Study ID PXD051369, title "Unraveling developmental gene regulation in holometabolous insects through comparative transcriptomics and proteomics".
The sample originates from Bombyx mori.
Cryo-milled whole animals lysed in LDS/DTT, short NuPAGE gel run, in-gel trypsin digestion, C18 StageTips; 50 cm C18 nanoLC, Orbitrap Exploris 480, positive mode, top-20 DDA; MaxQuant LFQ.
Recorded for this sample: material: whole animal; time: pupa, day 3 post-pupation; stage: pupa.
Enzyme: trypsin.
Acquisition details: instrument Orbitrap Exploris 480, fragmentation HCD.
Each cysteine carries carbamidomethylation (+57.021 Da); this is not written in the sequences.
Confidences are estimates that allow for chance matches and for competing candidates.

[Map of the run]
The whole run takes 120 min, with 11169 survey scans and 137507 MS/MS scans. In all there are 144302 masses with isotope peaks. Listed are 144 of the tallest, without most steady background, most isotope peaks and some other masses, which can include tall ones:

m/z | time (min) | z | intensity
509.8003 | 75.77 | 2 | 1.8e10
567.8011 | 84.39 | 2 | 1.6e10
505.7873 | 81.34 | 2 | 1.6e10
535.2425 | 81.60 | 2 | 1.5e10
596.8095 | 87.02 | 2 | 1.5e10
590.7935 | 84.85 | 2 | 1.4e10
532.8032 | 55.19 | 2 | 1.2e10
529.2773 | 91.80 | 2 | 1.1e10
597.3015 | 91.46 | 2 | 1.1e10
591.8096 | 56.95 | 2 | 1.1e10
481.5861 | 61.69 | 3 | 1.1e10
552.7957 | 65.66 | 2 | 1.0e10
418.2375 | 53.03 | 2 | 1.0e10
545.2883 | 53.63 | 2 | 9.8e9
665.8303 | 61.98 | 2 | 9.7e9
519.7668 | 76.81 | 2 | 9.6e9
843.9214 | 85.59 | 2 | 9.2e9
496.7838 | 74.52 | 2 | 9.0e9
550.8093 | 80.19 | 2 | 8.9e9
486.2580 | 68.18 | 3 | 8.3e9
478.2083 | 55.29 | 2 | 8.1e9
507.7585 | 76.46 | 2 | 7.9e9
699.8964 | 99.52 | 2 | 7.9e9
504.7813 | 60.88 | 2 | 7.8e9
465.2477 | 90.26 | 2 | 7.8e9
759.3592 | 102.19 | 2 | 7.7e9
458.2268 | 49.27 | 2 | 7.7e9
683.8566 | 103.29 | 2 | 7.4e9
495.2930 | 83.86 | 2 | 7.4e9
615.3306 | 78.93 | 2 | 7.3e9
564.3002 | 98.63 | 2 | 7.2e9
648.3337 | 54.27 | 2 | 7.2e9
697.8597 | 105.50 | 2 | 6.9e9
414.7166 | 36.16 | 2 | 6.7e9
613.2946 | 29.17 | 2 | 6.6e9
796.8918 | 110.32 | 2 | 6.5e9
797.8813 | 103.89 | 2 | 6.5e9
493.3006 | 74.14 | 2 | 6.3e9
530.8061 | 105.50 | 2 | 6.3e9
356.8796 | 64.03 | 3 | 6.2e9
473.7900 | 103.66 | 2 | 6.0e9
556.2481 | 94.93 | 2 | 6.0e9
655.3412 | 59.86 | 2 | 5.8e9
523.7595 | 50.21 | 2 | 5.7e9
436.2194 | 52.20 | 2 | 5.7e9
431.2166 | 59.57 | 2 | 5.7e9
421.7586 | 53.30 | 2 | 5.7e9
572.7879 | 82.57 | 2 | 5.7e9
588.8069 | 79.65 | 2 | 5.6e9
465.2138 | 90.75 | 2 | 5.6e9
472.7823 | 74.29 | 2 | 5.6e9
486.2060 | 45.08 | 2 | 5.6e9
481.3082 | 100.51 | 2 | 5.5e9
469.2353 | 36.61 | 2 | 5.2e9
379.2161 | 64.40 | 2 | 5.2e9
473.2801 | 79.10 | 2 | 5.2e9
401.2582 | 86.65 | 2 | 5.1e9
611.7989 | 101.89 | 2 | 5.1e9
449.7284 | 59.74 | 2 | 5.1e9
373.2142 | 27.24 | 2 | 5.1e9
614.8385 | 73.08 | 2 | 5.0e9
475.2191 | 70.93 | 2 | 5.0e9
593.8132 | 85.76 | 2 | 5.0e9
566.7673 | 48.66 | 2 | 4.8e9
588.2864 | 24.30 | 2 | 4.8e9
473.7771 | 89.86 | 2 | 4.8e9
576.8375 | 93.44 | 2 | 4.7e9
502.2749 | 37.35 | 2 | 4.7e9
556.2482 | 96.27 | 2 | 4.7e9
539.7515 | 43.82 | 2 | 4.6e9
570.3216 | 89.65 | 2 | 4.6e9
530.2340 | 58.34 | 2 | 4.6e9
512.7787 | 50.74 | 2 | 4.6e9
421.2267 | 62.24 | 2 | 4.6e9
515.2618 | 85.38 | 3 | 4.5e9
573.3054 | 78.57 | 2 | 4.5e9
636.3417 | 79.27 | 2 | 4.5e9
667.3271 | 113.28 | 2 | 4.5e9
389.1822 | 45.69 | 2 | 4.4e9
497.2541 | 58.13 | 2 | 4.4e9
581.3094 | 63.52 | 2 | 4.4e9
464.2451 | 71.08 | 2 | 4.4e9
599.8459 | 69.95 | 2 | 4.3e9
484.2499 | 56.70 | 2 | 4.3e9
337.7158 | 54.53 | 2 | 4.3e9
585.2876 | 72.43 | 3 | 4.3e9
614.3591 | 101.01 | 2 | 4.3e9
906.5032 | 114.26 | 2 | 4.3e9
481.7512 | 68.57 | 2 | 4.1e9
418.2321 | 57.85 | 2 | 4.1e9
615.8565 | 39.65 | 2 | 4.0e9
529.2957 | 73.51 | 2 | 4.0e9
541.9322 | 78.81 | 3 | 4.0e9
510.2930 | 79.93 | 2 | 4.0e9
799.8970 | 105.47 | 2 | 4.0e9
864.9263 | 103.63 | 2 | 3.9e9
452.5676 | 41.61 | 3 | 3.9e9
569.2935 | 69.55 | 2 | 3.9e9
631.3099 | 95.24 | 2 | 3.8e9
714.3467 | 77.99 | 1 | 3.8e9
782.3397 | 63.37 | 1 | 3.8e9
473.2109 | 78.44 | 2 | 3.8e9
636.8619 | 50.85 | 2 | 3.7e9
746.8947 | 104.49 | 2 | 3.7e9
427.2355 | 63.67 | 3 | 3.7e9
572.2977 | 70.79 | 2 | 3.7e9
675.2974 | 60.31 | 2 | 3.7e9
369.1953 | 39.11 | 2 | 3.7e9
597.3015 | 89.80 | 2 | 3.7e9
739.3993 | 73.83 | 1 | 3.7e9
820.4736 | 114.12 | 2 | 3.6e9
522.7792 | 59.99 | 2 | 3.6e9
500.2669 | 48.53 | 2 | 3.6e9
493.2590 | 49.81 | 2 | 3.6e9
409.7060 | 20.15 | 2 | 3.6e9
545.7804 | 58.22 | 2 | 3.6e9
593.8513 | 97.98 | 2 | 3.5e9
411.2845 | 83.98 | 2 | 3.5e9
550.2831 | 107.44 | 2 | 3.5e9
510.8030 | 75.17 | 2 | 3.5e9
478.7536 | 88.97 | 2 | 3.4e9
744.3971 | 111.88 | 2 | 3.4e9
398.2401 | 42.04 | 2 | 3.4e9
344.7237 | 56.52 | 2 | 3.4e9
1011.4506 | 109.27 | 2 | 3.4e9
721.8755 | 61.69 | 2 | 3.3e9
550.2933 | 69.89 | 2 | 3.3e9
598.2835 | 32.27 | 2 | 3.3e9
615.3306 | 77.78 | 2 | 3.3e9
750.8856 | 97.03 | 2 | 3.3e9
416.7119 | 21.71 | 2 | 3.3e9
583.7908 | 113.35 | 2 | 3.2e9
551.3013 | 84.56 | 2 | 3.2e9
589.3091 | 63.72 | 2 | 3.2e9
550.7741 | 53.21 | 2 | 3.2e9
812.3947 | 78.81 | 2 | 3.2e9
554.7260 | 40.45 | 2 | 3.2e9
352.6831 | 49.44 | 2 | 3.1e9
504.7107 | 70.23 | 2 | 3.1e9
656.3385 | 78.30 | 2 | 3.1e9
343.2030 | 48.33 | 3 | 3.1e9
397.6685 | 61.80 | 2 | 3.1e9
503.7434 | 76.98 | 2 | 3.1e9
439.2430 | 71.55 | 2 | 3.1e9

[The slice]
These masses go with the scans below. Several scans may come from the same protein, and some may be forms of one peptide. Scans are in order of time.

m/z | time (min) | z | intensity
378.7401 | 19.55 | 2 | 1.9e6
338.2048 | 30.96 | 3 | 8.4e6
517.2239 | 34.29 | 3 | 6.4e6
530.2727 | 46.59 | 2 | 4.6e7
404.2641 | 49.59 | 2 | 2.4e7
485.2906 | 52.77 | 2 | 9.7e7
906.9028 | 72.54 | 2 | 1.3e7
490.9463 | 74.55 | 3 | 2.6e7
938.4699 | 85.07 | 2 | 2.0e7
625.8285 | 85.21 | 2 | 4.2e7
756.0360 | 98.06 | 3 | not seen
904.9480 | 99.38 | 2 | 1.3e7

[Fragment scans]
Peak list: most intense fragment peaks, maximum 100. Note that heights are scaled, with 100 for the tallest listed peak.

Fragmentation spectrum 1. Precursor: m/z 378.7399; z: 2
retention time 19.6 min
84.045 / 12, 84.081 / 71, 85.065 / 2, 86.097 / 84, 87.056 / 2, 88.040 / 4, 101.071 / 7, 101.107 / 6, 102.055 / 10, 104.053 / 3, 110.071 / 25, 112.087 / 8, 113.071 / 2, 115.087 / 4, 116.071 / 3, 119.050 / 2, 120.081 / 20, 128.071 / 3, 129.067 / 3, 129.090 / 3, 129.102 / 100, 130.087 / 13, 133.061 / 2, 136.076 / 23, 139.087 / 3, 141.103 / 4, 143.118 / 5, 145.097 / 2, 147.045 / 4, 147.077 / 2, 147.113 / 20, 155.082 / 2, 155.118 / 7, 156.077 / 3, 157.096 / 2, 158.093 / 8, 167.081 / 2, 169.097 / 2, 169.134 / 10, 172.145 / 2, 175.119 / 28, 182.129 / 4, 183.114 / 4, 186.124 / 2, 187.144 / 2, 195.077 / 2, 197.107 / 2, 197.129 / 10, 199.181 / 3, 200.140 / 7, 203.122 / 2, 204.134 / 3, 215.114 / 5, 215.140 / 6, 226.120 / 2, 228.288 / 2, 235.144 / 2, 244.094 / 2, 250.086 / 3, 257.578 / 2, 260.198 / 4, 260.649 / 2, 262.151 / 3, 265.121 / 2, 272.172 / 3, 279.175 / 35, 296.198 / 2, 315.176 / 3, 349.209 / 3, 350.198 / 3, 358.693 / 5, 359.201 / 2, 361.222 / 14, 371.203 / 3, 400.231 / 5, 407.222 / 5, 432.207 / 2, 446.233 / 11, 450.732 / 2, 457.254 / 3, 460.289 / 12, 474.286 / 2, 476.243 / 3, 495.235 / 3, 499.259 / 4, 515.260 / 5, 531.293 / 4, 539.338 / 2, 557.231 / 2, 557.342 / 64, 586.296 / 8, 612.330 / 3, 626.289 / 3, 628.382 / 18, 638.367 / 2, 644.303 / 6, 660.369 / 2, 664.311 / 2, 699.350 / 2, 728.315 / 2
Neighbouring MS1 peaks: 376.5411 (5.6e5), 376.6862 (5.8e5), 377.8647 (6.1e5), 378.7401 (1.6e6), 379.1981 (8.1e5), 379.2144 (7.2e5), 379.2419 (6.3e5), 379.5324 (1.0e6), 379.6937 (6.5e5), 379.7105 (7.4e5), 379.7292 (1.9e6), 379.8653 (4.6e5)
Sequence: KAPVVSR (very high, 99%)
Annotated peaks: 84.081 [imm. K-NH3], 557.342 [y5], 279.175 [y5²⁺], 175.119 [y1], 628.382 [y6], 361.222 [y3], 460.289 [y4], 112.087 [imm. R-NH3], 158.093 [y1-NH3], 200.140 [b2], 101.107 [a1], 183.114 [b2-NH3], 182.129 [b2-H2O], 262.151 [y2], 296.198 [internal PVV], 172.145 [a2]

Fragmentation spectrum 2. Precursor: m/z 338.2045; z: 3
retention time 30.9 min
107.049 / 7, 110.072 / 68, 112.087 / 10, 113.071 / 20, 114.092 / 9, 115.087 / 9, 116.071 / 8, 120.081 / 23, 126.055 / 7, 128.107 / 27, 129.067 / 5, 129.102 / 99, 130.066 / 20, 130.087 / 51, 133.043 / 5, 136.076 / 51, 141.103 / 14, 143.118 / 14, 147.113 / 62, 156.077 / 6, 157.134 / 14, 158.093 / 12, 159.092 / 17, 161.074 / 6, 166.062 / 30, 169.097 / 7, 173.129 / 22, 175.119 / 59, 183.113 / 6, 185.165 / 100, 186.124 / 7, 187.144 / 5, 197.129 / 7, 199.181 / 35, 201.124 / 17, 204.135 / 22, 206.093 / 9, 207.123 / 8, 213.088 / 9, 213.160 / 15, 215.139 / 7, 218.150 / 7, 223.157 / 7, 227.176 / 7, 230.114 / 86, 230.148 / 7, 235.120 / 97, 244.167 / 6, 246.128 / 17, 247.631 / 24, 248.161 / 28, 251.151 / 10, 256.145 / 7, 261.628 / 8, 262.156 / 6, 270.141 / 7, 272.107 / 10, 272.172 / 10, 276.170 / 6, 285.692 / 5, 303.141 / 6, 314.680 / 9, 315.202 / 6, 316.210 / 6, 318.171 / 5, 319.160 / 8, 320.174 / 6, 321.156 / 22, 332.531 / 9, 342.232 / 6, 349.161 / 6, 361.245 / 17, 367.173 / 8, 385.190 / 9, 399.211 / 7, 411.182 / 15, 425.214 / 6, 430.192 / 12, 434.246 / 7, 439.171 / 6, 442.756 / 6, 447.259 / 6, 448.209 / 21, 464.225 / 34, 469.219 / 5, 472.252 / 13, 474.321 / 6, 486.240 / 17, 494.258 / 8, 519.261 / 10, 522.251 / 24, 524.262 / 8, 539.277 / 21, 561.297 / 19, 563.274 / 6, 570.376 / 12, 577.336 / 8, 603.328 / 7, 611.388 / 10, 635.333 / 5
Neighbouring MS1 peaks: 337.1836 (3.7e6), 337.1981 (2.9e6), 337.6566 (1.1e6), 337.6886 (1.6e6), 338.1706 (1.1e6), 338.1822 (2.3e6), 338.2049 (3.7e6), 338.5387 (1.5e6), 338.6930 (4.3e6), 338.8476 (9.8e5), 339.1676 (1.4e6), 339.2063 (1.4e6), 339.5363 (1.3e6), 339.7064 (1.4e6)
Sequence: KCIHILTK (very high, 99%)
Annotated peaks: 129.102 [y1-H2O], 110.072 [imm. H], 147.113 [y1], 130.087 [y1-NH3], 248.161 [y2], 522.251 [b4-NH3], 539.277 [b4], 361.245 [y3], 411.182 [internal CIH], 272.107 [b2-NH3], 611.388 [y5], 332.531 [parent-NH3³⁺], 385.190 [b3-NH3], 116.071 [y2-NH3²⁺], 524.262 [internal CIHI], 261.628 [b4-NH3²⁺], 230.148 [y2-H2O], 270.141 [b4²⁺], 434.246 [y7-NH3²⁺], 442.756 [y7²⁺], 635.333 [b5-NH3], 318.171 [b5-NH3²⁺], 133.043 [imm. C(cam)]

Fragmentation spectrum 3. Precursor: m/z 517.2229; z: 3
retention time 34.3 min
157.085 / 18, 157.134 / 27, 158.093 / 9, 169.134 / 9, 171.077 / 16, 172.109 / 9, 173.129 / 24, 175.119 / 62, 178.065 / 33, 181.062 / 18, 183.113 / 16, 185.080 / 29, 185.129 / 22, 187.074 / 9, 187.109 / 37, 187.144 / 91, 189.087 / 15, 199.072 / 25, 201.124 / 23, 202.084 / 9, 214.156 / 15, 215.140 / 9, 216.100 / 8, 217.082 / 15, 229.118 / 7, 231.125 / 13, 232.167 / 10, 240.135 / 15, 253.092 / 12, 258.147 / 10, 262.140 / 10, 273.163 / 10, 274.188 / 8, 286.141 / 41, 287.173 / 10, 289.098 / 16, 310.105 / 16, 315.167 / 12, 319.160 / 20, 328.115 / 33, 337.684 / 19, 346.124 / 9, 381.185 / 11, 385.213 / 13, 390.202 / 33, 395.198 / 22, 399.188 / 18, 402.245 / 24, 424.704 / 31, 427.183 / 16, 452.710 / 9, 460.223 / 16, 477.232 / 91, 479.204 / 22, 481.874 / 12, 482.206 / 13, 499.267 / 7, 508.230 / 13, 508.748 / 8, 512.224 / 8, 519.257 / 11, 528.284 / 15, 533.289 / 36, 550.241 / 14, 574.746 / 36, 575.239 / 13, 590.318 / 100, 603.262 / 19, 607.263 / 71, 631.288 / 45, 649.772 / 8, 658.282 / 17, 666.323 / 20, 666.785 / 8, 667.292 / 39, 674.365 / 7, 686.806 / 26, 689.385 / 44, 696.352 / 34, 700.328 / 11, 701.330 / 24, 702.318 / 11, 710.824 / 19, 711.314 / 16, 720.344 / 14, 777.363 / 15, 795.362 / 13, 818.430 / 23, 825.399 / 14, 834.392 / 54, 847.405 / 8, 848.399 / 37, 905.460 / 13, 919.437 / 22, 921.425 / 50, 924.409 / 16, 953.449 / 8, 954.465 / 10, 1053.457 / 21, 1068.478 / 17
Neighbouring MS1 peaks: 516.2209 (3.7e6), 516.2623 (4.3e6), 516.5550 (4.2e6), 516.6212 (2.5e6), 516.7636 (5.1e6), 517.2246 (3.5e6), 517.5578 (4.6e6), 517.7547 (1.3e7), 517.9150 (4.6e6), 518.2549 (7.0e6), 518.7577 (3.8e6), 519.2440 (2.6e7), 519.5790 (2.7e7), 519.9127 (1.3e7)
Sequence: CQLDEDDEVRDR (high, 90%)
Annotated peaks: 175.119 [y1], 631.288 [y10²⁺], 574.746 [y9²⁺], 686.806 [y11-NH3²⁺], 395.198 [y6²⁺], 337.684 [y5²⁺], 289.098 [b2], 508.230 [y8-H2O²⁺], 273.163 [y4²⁺], 158.093 [y1-NH3], 452.710 [y7²⁺], 674.365 [y5]
Apparently also in the isolation window: IQEKEEEFENTR (3+, m/z 517.91): 519.257 [y4], 666.323 [y5], 795.362 [y6], 924.409 [y7], 1053.457 [y8]

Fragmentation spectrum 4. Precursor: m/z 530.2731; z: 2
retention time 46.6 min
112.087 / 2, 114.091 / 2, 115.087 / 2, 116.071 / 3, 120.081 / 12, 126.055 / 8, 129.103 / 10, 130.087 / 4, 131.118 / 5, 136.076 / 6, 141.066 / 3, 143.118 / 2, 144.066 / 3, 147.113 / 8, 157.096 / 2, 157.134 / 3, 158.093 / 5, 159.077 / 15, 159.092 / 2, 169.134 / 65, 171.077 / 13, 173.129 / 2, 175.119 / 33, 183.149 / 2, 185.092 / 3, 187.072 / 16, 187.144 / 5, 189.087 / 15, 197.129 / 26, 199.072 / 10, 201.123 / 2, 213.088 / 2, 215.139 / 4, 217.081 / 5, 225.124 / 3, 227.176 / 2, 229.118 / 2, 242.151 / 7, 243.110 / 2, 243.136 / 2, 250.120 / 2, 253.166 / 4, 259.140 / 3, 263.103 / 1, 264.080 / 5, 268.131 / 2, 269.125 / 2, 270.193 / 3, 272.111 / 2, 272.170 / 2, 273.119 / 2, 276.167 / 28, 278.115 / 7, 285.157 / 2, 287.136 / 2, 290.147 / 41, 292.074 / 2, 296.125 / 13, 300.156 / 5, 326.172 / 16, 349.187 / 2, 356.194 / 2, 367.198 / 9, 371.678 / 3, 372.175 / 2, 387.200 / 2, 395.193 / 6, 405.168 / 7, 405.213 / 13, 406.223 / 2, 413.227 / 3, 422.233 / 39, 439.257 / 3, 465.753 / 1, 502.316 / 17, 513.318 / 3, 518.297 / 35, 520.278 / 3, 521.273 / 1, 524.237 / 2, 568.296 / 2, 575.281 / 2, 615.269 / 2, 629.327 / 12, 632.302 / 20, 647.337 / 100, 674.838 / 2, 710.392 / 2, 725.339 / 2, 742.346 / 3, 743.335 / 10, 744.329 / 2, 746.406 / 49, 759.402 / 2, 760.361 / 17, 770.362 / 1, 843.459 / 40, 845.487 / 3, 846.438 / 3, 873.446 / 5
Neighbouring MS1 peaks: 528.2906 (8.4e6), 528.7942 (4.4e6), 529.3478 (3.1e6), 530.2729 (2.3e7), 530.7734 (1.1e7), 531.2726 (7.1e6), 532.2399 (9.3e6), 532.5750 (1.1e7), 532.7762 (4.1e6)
Sequence: ESPVEIETR (high, 90%)
Annotated peaks: 647.337 [y5], 169.134 [internal PV-CO], 746.406 [y6], 843.459 [y7], 422.233 [y7²⁺], 518.297 [y4], 175.119 [y1], 276.167 [y2], 197.129 [internal PV], 326.172 [internal PVE], 189.087 [a2], 405.213 [y3], 296.125 [b3-H2O], 629.327 [y5-H2O], 199.072 [b2-H2O], 395.193 [b4-H2O], 217.081 [b2], 158.093 [y1-NH3], 215.139 [internal EI-CO], 185.092 [internal SP], 413.227 [y7-H2O²⁺], 259.140 [y2-NH3], 439.257 [internal PVEI], 225.124 [internal EI-H2O], 201.123 [internal VE-CO], 112.087 [imm. R-NH3], 229.118 [internal VE], 372.175 [internal EIE], 157.096 [internal SP-CO], 524.237 [b5-H2O], 243.136 [internal EI], 387.200 [y3-H2O], 568.296 [internal PVEIE], 465.753 [y8²⁺]

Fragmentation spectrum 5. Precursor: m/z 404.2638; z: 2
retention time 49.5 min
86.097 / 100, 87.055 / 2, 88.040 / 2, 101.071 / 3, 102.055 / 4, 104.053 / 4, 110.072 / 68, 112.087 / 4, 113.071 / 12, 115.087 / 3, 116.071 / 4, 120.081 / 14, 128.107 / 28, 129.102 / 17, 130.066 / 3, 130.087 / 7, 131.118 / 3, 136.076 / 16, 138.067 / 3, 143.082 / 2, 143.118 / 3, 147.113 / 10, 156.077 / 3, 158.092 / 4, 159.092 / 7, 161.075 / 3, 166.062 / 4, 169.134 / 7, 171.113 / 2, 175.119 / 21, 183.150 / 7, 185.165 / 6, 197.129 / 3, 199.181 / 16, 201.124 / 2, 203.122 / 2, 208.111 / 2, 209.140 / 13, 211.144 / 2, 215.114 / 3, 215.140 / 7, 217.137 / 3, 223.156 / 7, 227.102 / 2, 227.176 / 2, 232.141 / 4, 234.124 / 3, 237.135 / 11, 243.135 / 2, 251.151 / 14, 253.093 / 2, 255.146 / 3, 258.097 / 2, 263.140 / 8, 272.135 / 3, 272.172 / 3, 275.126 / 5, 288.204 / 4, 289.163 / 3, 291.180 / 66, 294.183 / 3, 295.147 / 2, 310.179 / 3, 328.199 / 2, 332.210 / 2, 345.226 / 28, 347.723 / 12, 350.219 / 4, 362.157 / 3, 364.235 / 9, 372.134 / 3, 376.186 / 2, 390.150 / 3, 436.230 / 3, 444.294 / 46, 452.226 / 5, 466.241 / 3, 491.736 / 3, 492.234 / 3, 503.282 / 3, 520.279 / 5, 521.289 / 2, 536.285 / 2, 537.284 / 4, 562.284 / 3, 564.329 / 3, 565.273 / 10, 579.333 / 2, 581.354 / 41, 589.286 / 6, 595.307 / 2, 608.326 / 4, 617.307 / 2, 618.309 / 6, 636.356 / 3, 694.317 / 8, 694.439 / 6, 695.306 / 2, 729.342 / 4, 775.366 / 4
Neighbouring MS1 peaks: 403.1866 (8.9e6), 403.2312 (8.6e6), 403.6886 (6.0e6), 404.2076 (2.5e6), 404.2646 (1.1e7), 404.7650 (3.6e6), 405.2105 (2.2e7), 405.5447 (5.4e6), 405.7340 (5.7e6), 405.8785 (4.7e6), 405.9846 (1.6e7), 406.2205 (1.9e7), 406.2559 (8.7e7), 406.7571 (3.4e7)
Sequence: ILHVLGR (very high, 99%)
Annotated peaks: 86.097 [imm. L/I], 110.072 [imm. H], 291.180 [y5²⁺], 444.294 [y4], 581.354 [y5], 345.226 [y3], 175.119 [y1], 199.181 [a2], 251.151 [internal LH], 209.140 [internal HV-CO], 347.723 [y6²⁺], 237.135 [internal HV], 364.235 [b3], 223.156 [internal LH-CO], 694.439 [y6], 350.219 [internal LHV], 232.141 [y2], 158.092 [y1-NH3], 112.087 [imm. R-NH3], 143.118 [internal LG-CO], 564.329 [y5-NH3], 215.114 [y2-NH3], 328.199 [y3-NH3], 227.176 [b2], 171.113 [internal LG]

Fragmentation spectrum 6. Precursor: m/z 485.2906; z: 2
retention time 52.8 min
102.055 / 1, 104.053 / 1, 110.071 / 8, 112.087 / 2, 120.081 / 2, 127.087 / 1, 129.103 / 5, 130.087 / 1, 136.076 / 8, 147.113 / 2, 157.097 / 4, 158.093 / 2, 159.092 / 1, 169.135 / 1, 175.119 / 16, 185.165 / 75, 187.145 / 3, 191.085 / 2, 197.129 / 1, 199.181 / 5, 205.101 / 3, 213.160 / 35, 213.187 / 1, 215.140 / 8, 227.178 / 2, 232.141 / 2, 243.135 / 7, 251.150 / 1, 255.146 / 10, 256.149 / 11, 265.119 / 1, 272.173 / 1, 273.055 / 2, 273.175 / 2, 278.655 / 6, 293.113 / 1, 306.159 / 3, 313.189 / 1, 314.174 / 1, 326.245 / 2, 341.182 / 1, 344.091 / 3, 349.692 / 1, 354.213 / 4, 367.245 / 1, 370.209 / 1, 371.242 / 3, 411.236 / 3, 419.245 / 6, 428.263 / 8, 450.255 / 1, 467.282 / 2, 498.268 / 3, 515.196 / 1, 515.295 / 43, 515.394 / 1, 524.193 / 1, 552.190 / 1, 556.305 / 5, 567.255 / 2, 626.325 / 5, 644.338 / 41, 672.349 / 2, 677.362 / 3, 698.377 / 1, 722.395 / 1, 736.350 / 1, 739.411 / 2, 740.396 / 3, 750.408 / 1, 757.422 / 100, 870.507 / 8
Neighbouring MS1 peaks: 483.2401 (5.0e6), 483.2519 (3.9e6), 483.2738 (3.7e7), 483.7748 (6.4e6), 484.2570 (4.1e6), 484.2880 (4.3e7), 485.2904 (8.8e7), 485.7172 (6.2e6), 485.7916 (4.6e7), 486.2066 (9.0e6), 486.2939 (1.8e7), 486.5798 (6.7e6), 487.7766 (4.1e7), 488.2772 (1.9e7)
Sequence: VILESGPVR (very high, 98%)
Annotated peaks: 757.422 [y7], 185.165 [a2], 515.295 [y5], 644.338 [y6], 213.160 [b2], 175.119 [y1], 870.507 [y8], 428.263 [y4], 215.140 [internal LE-CO], 243.135 [internal LE], 626.325 [y6-H2O], 199.181 [internal IL-CO], 354.213 [y3-NH3], 498.268 [y5-NH3], 371.242 [y3], 740.396 [y7-NH3], 411.236 [y4-NH3], 326.245 [b3], 739.411 [y7-H2O], 227.178 [internal IL], 112.087 [imm. R-NH3], 158.093 [y1-NH3], 370.209 [y7-H2O²⁺], 169.135 [internal PV-CO], 197.129 [internal PV], 102.055 [imm. E], 341.182 [internal SGPV]

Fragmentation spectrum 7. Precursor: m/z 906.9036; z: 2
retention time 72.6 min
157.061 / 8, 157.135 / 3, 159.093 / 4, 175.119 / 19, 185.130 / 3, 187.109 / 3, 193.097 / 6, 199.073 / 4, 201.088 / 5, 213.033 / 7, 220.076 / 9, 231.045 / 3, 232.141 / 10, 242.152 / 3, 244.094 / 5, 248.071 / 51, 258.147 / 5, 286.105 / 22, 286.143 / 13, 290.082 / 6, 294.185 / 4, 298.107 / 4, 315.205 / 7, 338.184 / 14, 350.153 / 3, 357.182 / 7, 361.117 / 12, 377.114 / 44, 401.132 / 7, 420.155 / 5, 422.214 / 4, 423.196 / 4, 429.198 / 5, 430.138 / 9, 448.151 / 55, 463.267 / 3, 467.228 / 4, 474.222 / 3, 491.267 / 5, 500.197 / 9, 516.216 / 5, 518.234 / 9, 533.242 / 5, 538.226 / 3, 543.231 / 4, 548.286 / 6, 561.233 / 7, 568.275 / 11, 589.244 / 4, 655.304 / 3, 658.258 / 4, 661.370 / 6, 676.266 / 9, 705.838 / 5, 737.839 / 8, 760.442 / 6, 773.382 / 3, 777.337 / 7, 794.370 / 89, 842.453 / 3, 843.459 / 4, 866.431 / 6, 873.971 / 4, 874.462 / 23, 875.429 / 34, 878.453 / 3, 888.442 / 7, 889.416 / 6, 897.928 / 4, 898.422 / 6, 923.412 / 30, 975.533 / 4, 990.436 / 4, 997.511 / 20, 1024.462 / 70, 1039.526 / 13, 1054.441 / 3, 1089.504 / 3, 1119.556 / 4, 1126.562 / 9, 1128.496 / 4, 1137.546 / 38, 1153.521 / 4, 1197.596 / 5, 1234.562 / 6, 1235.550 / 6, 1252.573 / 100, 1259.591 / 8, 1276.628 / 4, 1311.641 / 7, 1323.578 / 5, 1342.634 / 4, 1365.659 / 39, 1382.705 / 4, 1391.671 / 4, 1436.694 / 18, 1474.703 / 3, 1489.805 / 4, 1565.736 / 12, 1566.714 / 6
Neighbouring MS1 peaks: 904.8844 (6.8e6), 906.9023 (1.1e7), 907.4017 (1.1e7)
Sequence: SCEAIDLTEPETEYR (very high, 99%)
Annotated peaks: 1252.573 [y10], 794.370 [y6], 1024.462 [y8], 448.151 [b4], 248.071 [b2], 377.114 [b3], 1365.659 [y11], 1137.546 [y9], 923.412 [y7], 175.119 [y1], 1436.694 [y12], 338.184 [y2], 361.117 [internal CEA], 1565.736 [y13], 568.275 [y4], 220.076 [a2], 676.266 [b6], 430.138 [b4-H2O], 561.233 [b5], 777.337 [y6-NH3], 290.082 [internal CE], 1234.562 [y10-H2O], 1235.550 [y10-NH3], 201.088 [internal EA], 533.242 [a5], 420.155 [a4], 429.198 [internal EAID], 467.228 [y3], 658.258 [b6-H2O], 185.130 [internal AI], 157.135 [internal AI-CO]

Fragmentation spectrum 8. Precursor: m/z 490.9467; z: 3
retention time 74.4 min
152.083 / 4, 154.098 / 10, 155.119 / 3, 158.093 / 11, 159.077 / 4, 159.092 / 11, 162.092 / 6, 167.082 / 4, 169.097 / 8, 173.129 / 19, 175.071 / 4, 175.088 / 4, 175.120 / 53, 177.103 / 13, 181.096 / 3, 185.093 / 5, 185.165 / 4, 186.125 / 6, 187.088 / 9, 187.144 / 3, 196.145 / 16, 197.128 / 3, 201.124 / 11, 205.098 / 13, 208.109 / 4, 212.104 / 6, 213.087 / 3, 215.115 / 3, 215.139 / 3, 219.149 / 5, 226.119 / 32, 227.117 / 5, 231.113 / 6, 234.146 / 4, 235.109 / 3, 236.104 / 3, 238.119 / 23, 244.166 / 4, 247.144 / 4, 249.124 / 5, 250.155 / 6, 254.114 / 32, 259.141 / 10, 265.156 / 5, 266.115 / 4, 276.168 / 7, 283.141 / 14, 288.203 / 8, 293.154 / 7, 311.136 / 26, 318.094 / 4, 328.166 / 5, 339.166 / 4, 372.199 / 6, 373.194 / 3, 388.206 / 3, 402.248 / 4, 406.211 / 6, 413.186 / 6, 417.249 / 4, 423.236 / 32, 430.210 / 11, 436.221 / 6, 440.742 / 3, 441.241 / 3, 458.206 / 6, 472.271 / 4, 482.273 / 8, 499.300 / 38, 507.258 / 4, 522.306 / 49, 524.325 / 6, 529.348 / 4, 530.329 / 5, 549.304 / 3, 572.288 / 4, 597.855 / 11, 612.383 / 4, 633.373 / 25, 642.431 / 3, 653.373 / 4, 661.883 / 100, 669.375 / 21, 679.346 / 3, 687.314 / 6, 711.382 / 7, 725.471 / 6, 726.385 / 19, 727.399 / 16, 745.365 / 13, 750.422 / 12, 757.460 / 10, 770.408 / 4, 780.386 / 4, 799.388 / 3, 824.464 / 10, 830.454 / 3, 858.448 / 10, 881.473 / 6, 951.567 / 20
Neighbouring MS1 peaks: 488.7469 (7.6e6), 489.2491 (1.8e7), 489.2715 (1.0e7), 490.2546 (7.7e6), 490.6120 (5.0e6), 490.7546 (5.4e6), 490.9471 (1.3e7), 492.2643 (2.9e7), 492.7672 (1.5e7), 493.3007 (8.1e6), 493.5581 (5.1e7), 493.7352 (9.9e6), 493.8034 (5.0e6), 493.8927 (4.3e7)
Sequence: FGASRPELLPNIR isolated at M+1 (very high, 99%)
Annotated peaks: 661.883 [y12²⁺], 175.120 [y1], 499.300 [y4], 633.373 [y11²⁺], 951.567 [y8], 205.098 [b2], 745.365 [b7], 177.103 [a2], 597.855 [y10²⁺], 158.093 [y1-NH3], 858.448 [b8], 187.088 [b2-H2O], 288.203 [y2], 482.273 [y4-NH3], 725.471 [y6], 250.155 [y4²⁺], 372.199 [internal GASR], 612.383 [y5], 653.373 [y12-NH3²⁺], 402.248 [y3], 830.454 [a8]

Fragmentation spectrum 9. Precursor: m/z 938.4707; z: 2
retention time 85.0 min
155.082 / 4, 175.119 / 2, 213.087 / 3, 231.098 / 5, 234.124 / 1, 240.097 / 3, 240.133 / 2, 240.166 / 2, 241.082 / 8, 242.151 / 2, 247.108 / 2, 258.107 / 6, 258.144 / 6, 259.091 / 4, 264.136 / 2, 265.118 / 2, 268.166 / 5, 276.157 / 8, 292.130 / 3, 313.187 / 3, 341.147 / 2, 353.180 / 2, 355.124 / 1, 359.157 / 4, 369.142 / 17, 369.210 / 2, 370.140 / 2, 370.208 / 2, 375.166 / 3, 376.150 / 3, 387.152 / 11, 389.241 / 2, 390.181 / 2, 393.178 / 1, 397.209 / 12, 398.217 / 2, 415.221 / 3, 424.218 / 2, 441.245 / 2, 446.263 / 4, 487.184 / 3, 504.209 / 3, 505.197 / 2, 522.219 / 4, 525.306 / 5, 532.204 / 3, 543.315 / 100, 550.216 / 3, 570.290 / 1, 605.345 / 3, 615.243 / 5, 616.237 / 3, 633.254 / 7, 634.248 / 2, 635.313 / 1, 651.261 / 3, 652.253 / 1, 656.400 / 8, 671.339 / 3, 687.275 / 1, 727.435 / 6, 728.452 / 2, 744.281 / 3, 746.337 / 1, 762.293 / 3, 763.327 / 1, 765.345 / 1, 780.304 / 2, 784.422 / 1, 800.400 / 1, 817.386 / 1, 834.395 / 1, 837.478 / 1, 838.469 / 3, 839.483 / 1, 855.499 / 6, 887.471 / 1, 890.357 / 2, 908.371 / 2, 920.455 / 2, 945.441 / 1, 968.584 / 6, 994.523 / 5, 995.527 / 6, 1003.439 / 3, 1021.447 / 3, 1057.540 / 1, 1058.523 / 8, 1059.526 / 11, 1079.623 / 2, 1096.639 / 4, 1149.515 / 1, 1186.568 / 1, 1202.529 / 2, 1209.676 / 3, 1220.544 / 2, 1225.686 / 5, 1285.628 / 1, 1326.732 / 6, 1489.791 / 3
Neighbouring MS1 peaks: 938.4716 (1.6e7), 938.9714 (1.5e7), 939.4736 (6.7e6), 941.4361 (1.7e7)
Sequence: EEQYTEQLQAIPGIEK (very high, 99%)
Annotated peaks: 543.315 [y5], 369.142 [b3-H2O], 397.209 [internal PGIE], 387.152 [b3], 656.400 [y6], 241.082 [b2-H2O], 276.157 [y2], 633.254 [b5-H2O], 1326.732 [y12], 727.435 [y7], 855.499 [y8], 968.584 [y9], 258.144 [y2-H2O], 258.107 [internal EQ], 525.306 [y5-H2O], 268.166 [internal IPG], 231.098 [a2], 1225.686 [y11], 446.263 [y4], 1096.639 [y10], 155.082 [internal PG], 522.219 [a4], 259.091 [b2], 359.157 [a3], 532.204 [b4-H2O], 240.097 [internal EQ-H2O], 313.187 [internal LQA], 292.130 [internal QY], 838.469 [y8-NH3], 762.293 [b6-H2O], 550.216 [b4], 375.166 [internal QYT-H2O], 1003.439 [b8-H2O], 1489.791 [y13], 1021.447 [b8], 651.261 [b5], 264.136 [internal QY-CO], 242.151 [internal QL], 247.108 [internal YT-H2O], 1220.544 [b10], 441.245 [internal QLQA], 389.241 [y3], 265.118 [internal YT], 1079.623 [y10-NH3], 370.208 [internal QLQ], 780.304 [b6], 1202.529 [b10-H2O], 908.371 [b7], 890.357 [b7-H2O], 393.178 [internal QYT], 1149.515 [b9], 837.478 [y8-H2O]

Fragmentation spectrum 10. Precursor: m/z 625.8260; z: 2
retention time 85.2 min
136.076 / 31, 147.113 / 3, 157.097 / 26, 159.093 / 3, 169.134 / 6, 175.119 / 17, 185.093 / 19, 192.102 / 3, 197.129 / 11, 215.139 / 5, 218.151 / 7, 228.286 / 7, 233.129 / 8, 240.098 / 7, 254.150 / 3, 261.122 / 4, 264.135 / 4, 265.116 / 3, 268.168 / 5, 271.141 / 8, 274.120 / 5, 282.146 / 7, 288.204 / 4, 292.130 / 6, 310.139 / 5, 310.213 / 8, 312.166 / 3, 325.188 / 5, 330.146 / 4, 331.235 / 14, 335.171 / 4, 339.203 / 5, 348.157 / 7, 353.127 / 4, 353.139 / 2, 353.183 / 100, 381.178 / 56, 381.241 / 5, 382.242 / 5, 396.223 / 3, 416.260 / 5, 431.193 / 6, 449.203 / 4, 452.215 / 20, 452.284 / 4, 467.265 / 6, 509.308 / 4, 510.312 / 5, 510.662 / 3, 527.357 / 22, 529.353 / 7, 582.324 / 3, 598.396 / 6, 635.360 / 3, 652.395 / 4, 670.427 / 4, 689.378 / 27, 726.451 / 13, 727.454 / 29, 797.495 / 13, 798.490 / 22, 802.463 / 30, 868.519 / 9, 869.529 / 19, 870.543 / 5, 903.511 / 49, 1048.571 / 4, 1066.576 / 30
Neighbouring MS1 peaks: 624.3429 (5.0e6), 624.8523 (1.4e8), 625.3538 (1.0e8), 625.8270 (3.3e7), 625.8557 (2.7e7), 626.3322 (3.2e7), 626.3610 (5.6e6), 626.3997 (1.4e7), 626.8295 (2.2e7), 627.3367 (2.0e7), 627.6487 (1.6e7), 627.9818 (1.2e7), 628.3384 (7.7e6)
Sequence: SPYTLCLQIR (high, 90%)
Annotated peaks: 903.511 [y7], 136.076 [imm. Y], 802.463 [y6], 1066.576 [y8], 689.378 [y5], 157.097 [a2], 185.093 [b2], 175.119 [y1], 529.353 [y4], 348.157 [b3], 431.193 [b4-H2O], 416.260 [y3], 1048.571 [y8-H2O], 330.146 [b3-H2O], 288.204 [y2], 449.203 [b4]

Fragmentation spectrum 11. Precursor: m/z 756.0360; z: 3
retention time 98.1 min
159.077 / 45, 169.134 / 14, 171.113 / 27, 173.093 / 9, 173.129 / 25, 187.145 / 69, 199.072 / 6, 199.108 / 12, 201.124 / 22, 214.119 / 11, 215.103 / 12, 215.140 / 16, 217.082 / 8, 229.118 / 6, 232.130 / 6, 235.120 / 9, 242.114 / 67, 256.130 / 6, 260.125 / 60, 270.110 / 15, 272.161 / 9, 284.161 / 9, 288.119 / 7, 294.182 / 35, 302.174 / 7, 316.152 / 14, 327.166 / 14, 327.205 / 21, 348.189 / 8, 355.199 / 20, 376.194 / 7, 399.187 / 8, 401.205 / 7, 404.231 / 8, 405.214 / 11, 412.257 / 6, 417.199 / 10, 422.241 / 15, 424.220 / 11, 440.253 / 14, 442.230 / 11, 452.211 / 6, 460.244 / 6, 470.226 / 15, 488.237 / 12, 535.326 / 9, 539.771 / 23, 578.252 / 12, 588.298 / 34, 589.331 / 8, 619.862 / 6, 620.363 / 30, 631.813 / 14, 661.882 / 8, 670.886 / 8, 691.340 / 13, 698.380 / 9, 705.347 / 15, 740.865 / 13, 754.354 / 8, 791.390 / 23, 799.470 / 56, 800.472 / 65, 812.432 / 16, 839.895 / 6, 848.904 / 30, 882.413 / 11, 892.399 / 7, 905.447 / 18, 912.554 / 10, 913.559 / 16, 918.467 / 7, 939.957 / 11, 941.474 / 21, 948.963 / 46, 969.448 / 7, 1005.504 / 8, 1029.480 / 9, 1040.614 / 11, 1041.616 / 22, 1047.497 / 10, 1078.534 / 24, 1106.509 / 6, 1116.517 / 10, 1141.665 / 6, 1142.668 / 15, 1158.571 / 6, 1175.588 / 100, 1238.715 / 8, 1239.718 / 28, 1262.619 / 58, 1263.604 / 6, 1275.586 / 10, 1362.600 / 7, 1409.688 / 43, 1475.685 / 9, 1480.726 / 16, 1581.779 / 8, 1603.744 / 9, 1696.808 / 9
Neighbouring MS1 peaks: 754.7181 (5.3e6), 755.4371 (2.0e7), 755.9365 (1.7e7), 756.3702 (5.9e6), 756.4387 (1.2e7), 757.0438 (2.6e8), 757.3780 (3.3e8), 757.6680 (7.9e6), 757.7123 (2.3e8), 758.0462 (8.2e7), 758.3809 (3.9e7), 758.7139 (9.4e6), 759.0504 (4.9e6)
Sequence: HPNAVAACAVDLENLISDSNR (moderate, 70%); alternatively another sequence or form (very low, 30%)
Annotated peaks: 691.340 [y6], 578.252 [y5], 1047.497 [y9], 235.120 [b2], 918.467 [y8], 892.399 [b9], 376.194 [y3], 1106.509 [b11]
Apparently also in the isolation window: GLTPTGALPLGALSGGK (2+, m/z 755.44): 171.113 [b2], 272.161 [b3], 348.189 [y4], 589.331 [y7], 799.470 [y9], 912.554 [y10], 1040.614 [y12], 1141.665 [y13], 1238.715 [y14]

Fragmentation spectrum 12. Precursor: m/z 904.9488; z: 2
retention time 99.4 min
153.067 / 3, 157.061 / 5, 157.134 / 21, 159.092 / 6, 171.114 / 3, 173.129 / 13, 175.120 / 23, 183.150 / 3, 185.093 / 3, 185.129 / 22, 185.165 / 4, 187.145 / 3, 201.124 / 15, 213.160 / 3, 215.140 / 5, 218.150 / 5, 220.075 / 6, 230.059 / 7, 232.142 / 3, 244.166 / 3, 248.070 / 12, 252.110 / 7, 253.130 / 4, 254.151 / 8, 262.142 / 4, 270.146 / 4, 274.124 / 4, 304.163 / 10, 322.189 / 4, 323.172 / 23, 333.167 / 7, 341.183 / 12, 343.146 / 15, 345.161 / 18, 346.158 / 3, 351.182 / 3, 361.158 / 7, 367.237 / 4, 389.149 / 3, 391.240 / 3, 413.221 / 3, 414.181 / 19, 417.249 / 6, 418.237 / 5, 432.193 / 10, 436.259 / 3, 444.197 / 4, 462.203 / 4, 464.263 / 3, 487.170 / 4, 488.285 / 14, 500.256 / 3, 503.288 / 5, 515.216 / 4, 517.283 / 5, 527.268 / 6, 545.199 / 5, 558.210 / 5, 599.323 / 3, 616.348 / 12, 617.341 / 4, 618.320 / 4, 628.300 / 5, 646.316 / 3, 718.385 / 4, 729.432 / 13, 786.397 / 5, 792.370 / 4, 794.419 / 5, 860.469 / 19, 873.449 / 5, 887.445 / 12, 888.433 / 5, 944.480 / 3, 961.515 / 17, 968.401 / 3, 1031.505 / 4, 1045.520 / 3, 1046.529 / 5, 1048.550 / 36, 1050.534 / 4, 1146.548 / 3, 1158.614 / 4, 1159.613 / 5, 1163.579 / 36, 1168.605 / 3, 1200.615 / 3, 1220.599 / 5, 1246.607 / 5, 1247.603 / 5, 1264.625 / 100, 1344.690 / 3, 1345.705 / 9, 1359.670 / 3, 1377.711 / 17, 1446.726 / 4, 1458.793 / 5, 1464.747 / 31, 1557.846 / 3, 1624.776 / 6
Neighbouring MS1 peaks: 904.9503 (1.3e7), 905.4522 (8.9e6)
Sequence: ALCSITDSTMLQAIER (very high, 99%)
Annotated peaks: 1264.625 [y11], 1163.579 [y10], 1048.550 [y9], 1464.747 [y13], 175.120 [y1], 185.129 [b2], 157.134 [a2], 414.181 [b4-H2O], 860.469 [y7], 345.161 [b3], 1377.711 [y12], 961.515 [y8], 343.146 [internal LCS-H2O], 201.124 [internal SI], 488.285 [y4], 729.432 [y6], 173.129 [internal SI-CO], 616.348 [y5], 248.070 [internal CS], 304.163 [y2], 432.193 [b4], 230.059 [internal CS-H2O], 361.158 [internal LCS], 417.249 [y3], 220.075 [internal CS-CO], 1624.776 [y14], 527.268 [b5-H2O], 1247.603 [y11-NH3], 1246.607 [y11-H2O], 215.140 [internal IT], 274.124 [internal LC], 1446.726 [y13-H2O], 462.203 [internal CSIT], 187.145 [internal IT-CO], 1146.548 [y10-NH3], 599.323 [y5-NH3]
Apparently also in the isolation window: HNVLWIADEVQTGLGR (2+, m/z 904.48): 232.142 [y2], 252.110 [b2], 351.182 [b3], 464.263 [b4], 1158.614 [y11], 1344.690 [y12]

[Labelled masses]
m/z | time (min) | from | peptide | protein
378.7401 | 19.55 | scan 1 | KAPVVSR | copg1
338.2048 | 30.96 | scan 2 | KCIHILTK | copg1
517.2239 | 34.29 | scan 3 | CQLDEDDEVRDR | copg1
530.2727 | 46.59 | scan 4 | ESPVEIETR | copg1
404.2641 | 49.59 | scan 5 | ILHVLGR | copg1
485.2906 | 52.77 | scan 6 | VILESGPVR | copg1
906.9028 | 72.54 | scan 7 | SCEAIDLTEPETEYR | copg1
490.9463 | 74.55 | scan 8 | FGASRPELLPNIR isolated at M+1 | copg1
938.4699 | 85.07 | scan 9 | EEQYTEQLQAIPGIEK | copg1
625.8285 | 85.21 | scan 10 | SPYTLCLQIR | copg1
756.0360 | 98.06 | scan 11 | HPNAVAACAVDLENLISDSNR (uncertain) | copg1, if the peptide is right
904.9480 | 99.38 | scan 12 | ALCSITDSTMLQAIER | copg1

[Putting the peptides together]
- Scans 1, 2, 3, 4, 5, 6, 7, 8, 9, 10 and 12: 11 peptides of Coatomer subunit gamma (copg1, Q9NKX3). These scans cover residues 39-46, 123-138, 221-230, 450-456, 475-483, 493-505, 511-522, 586-617 and 624-638 of its 861 residues. Scan 11 may belong here too.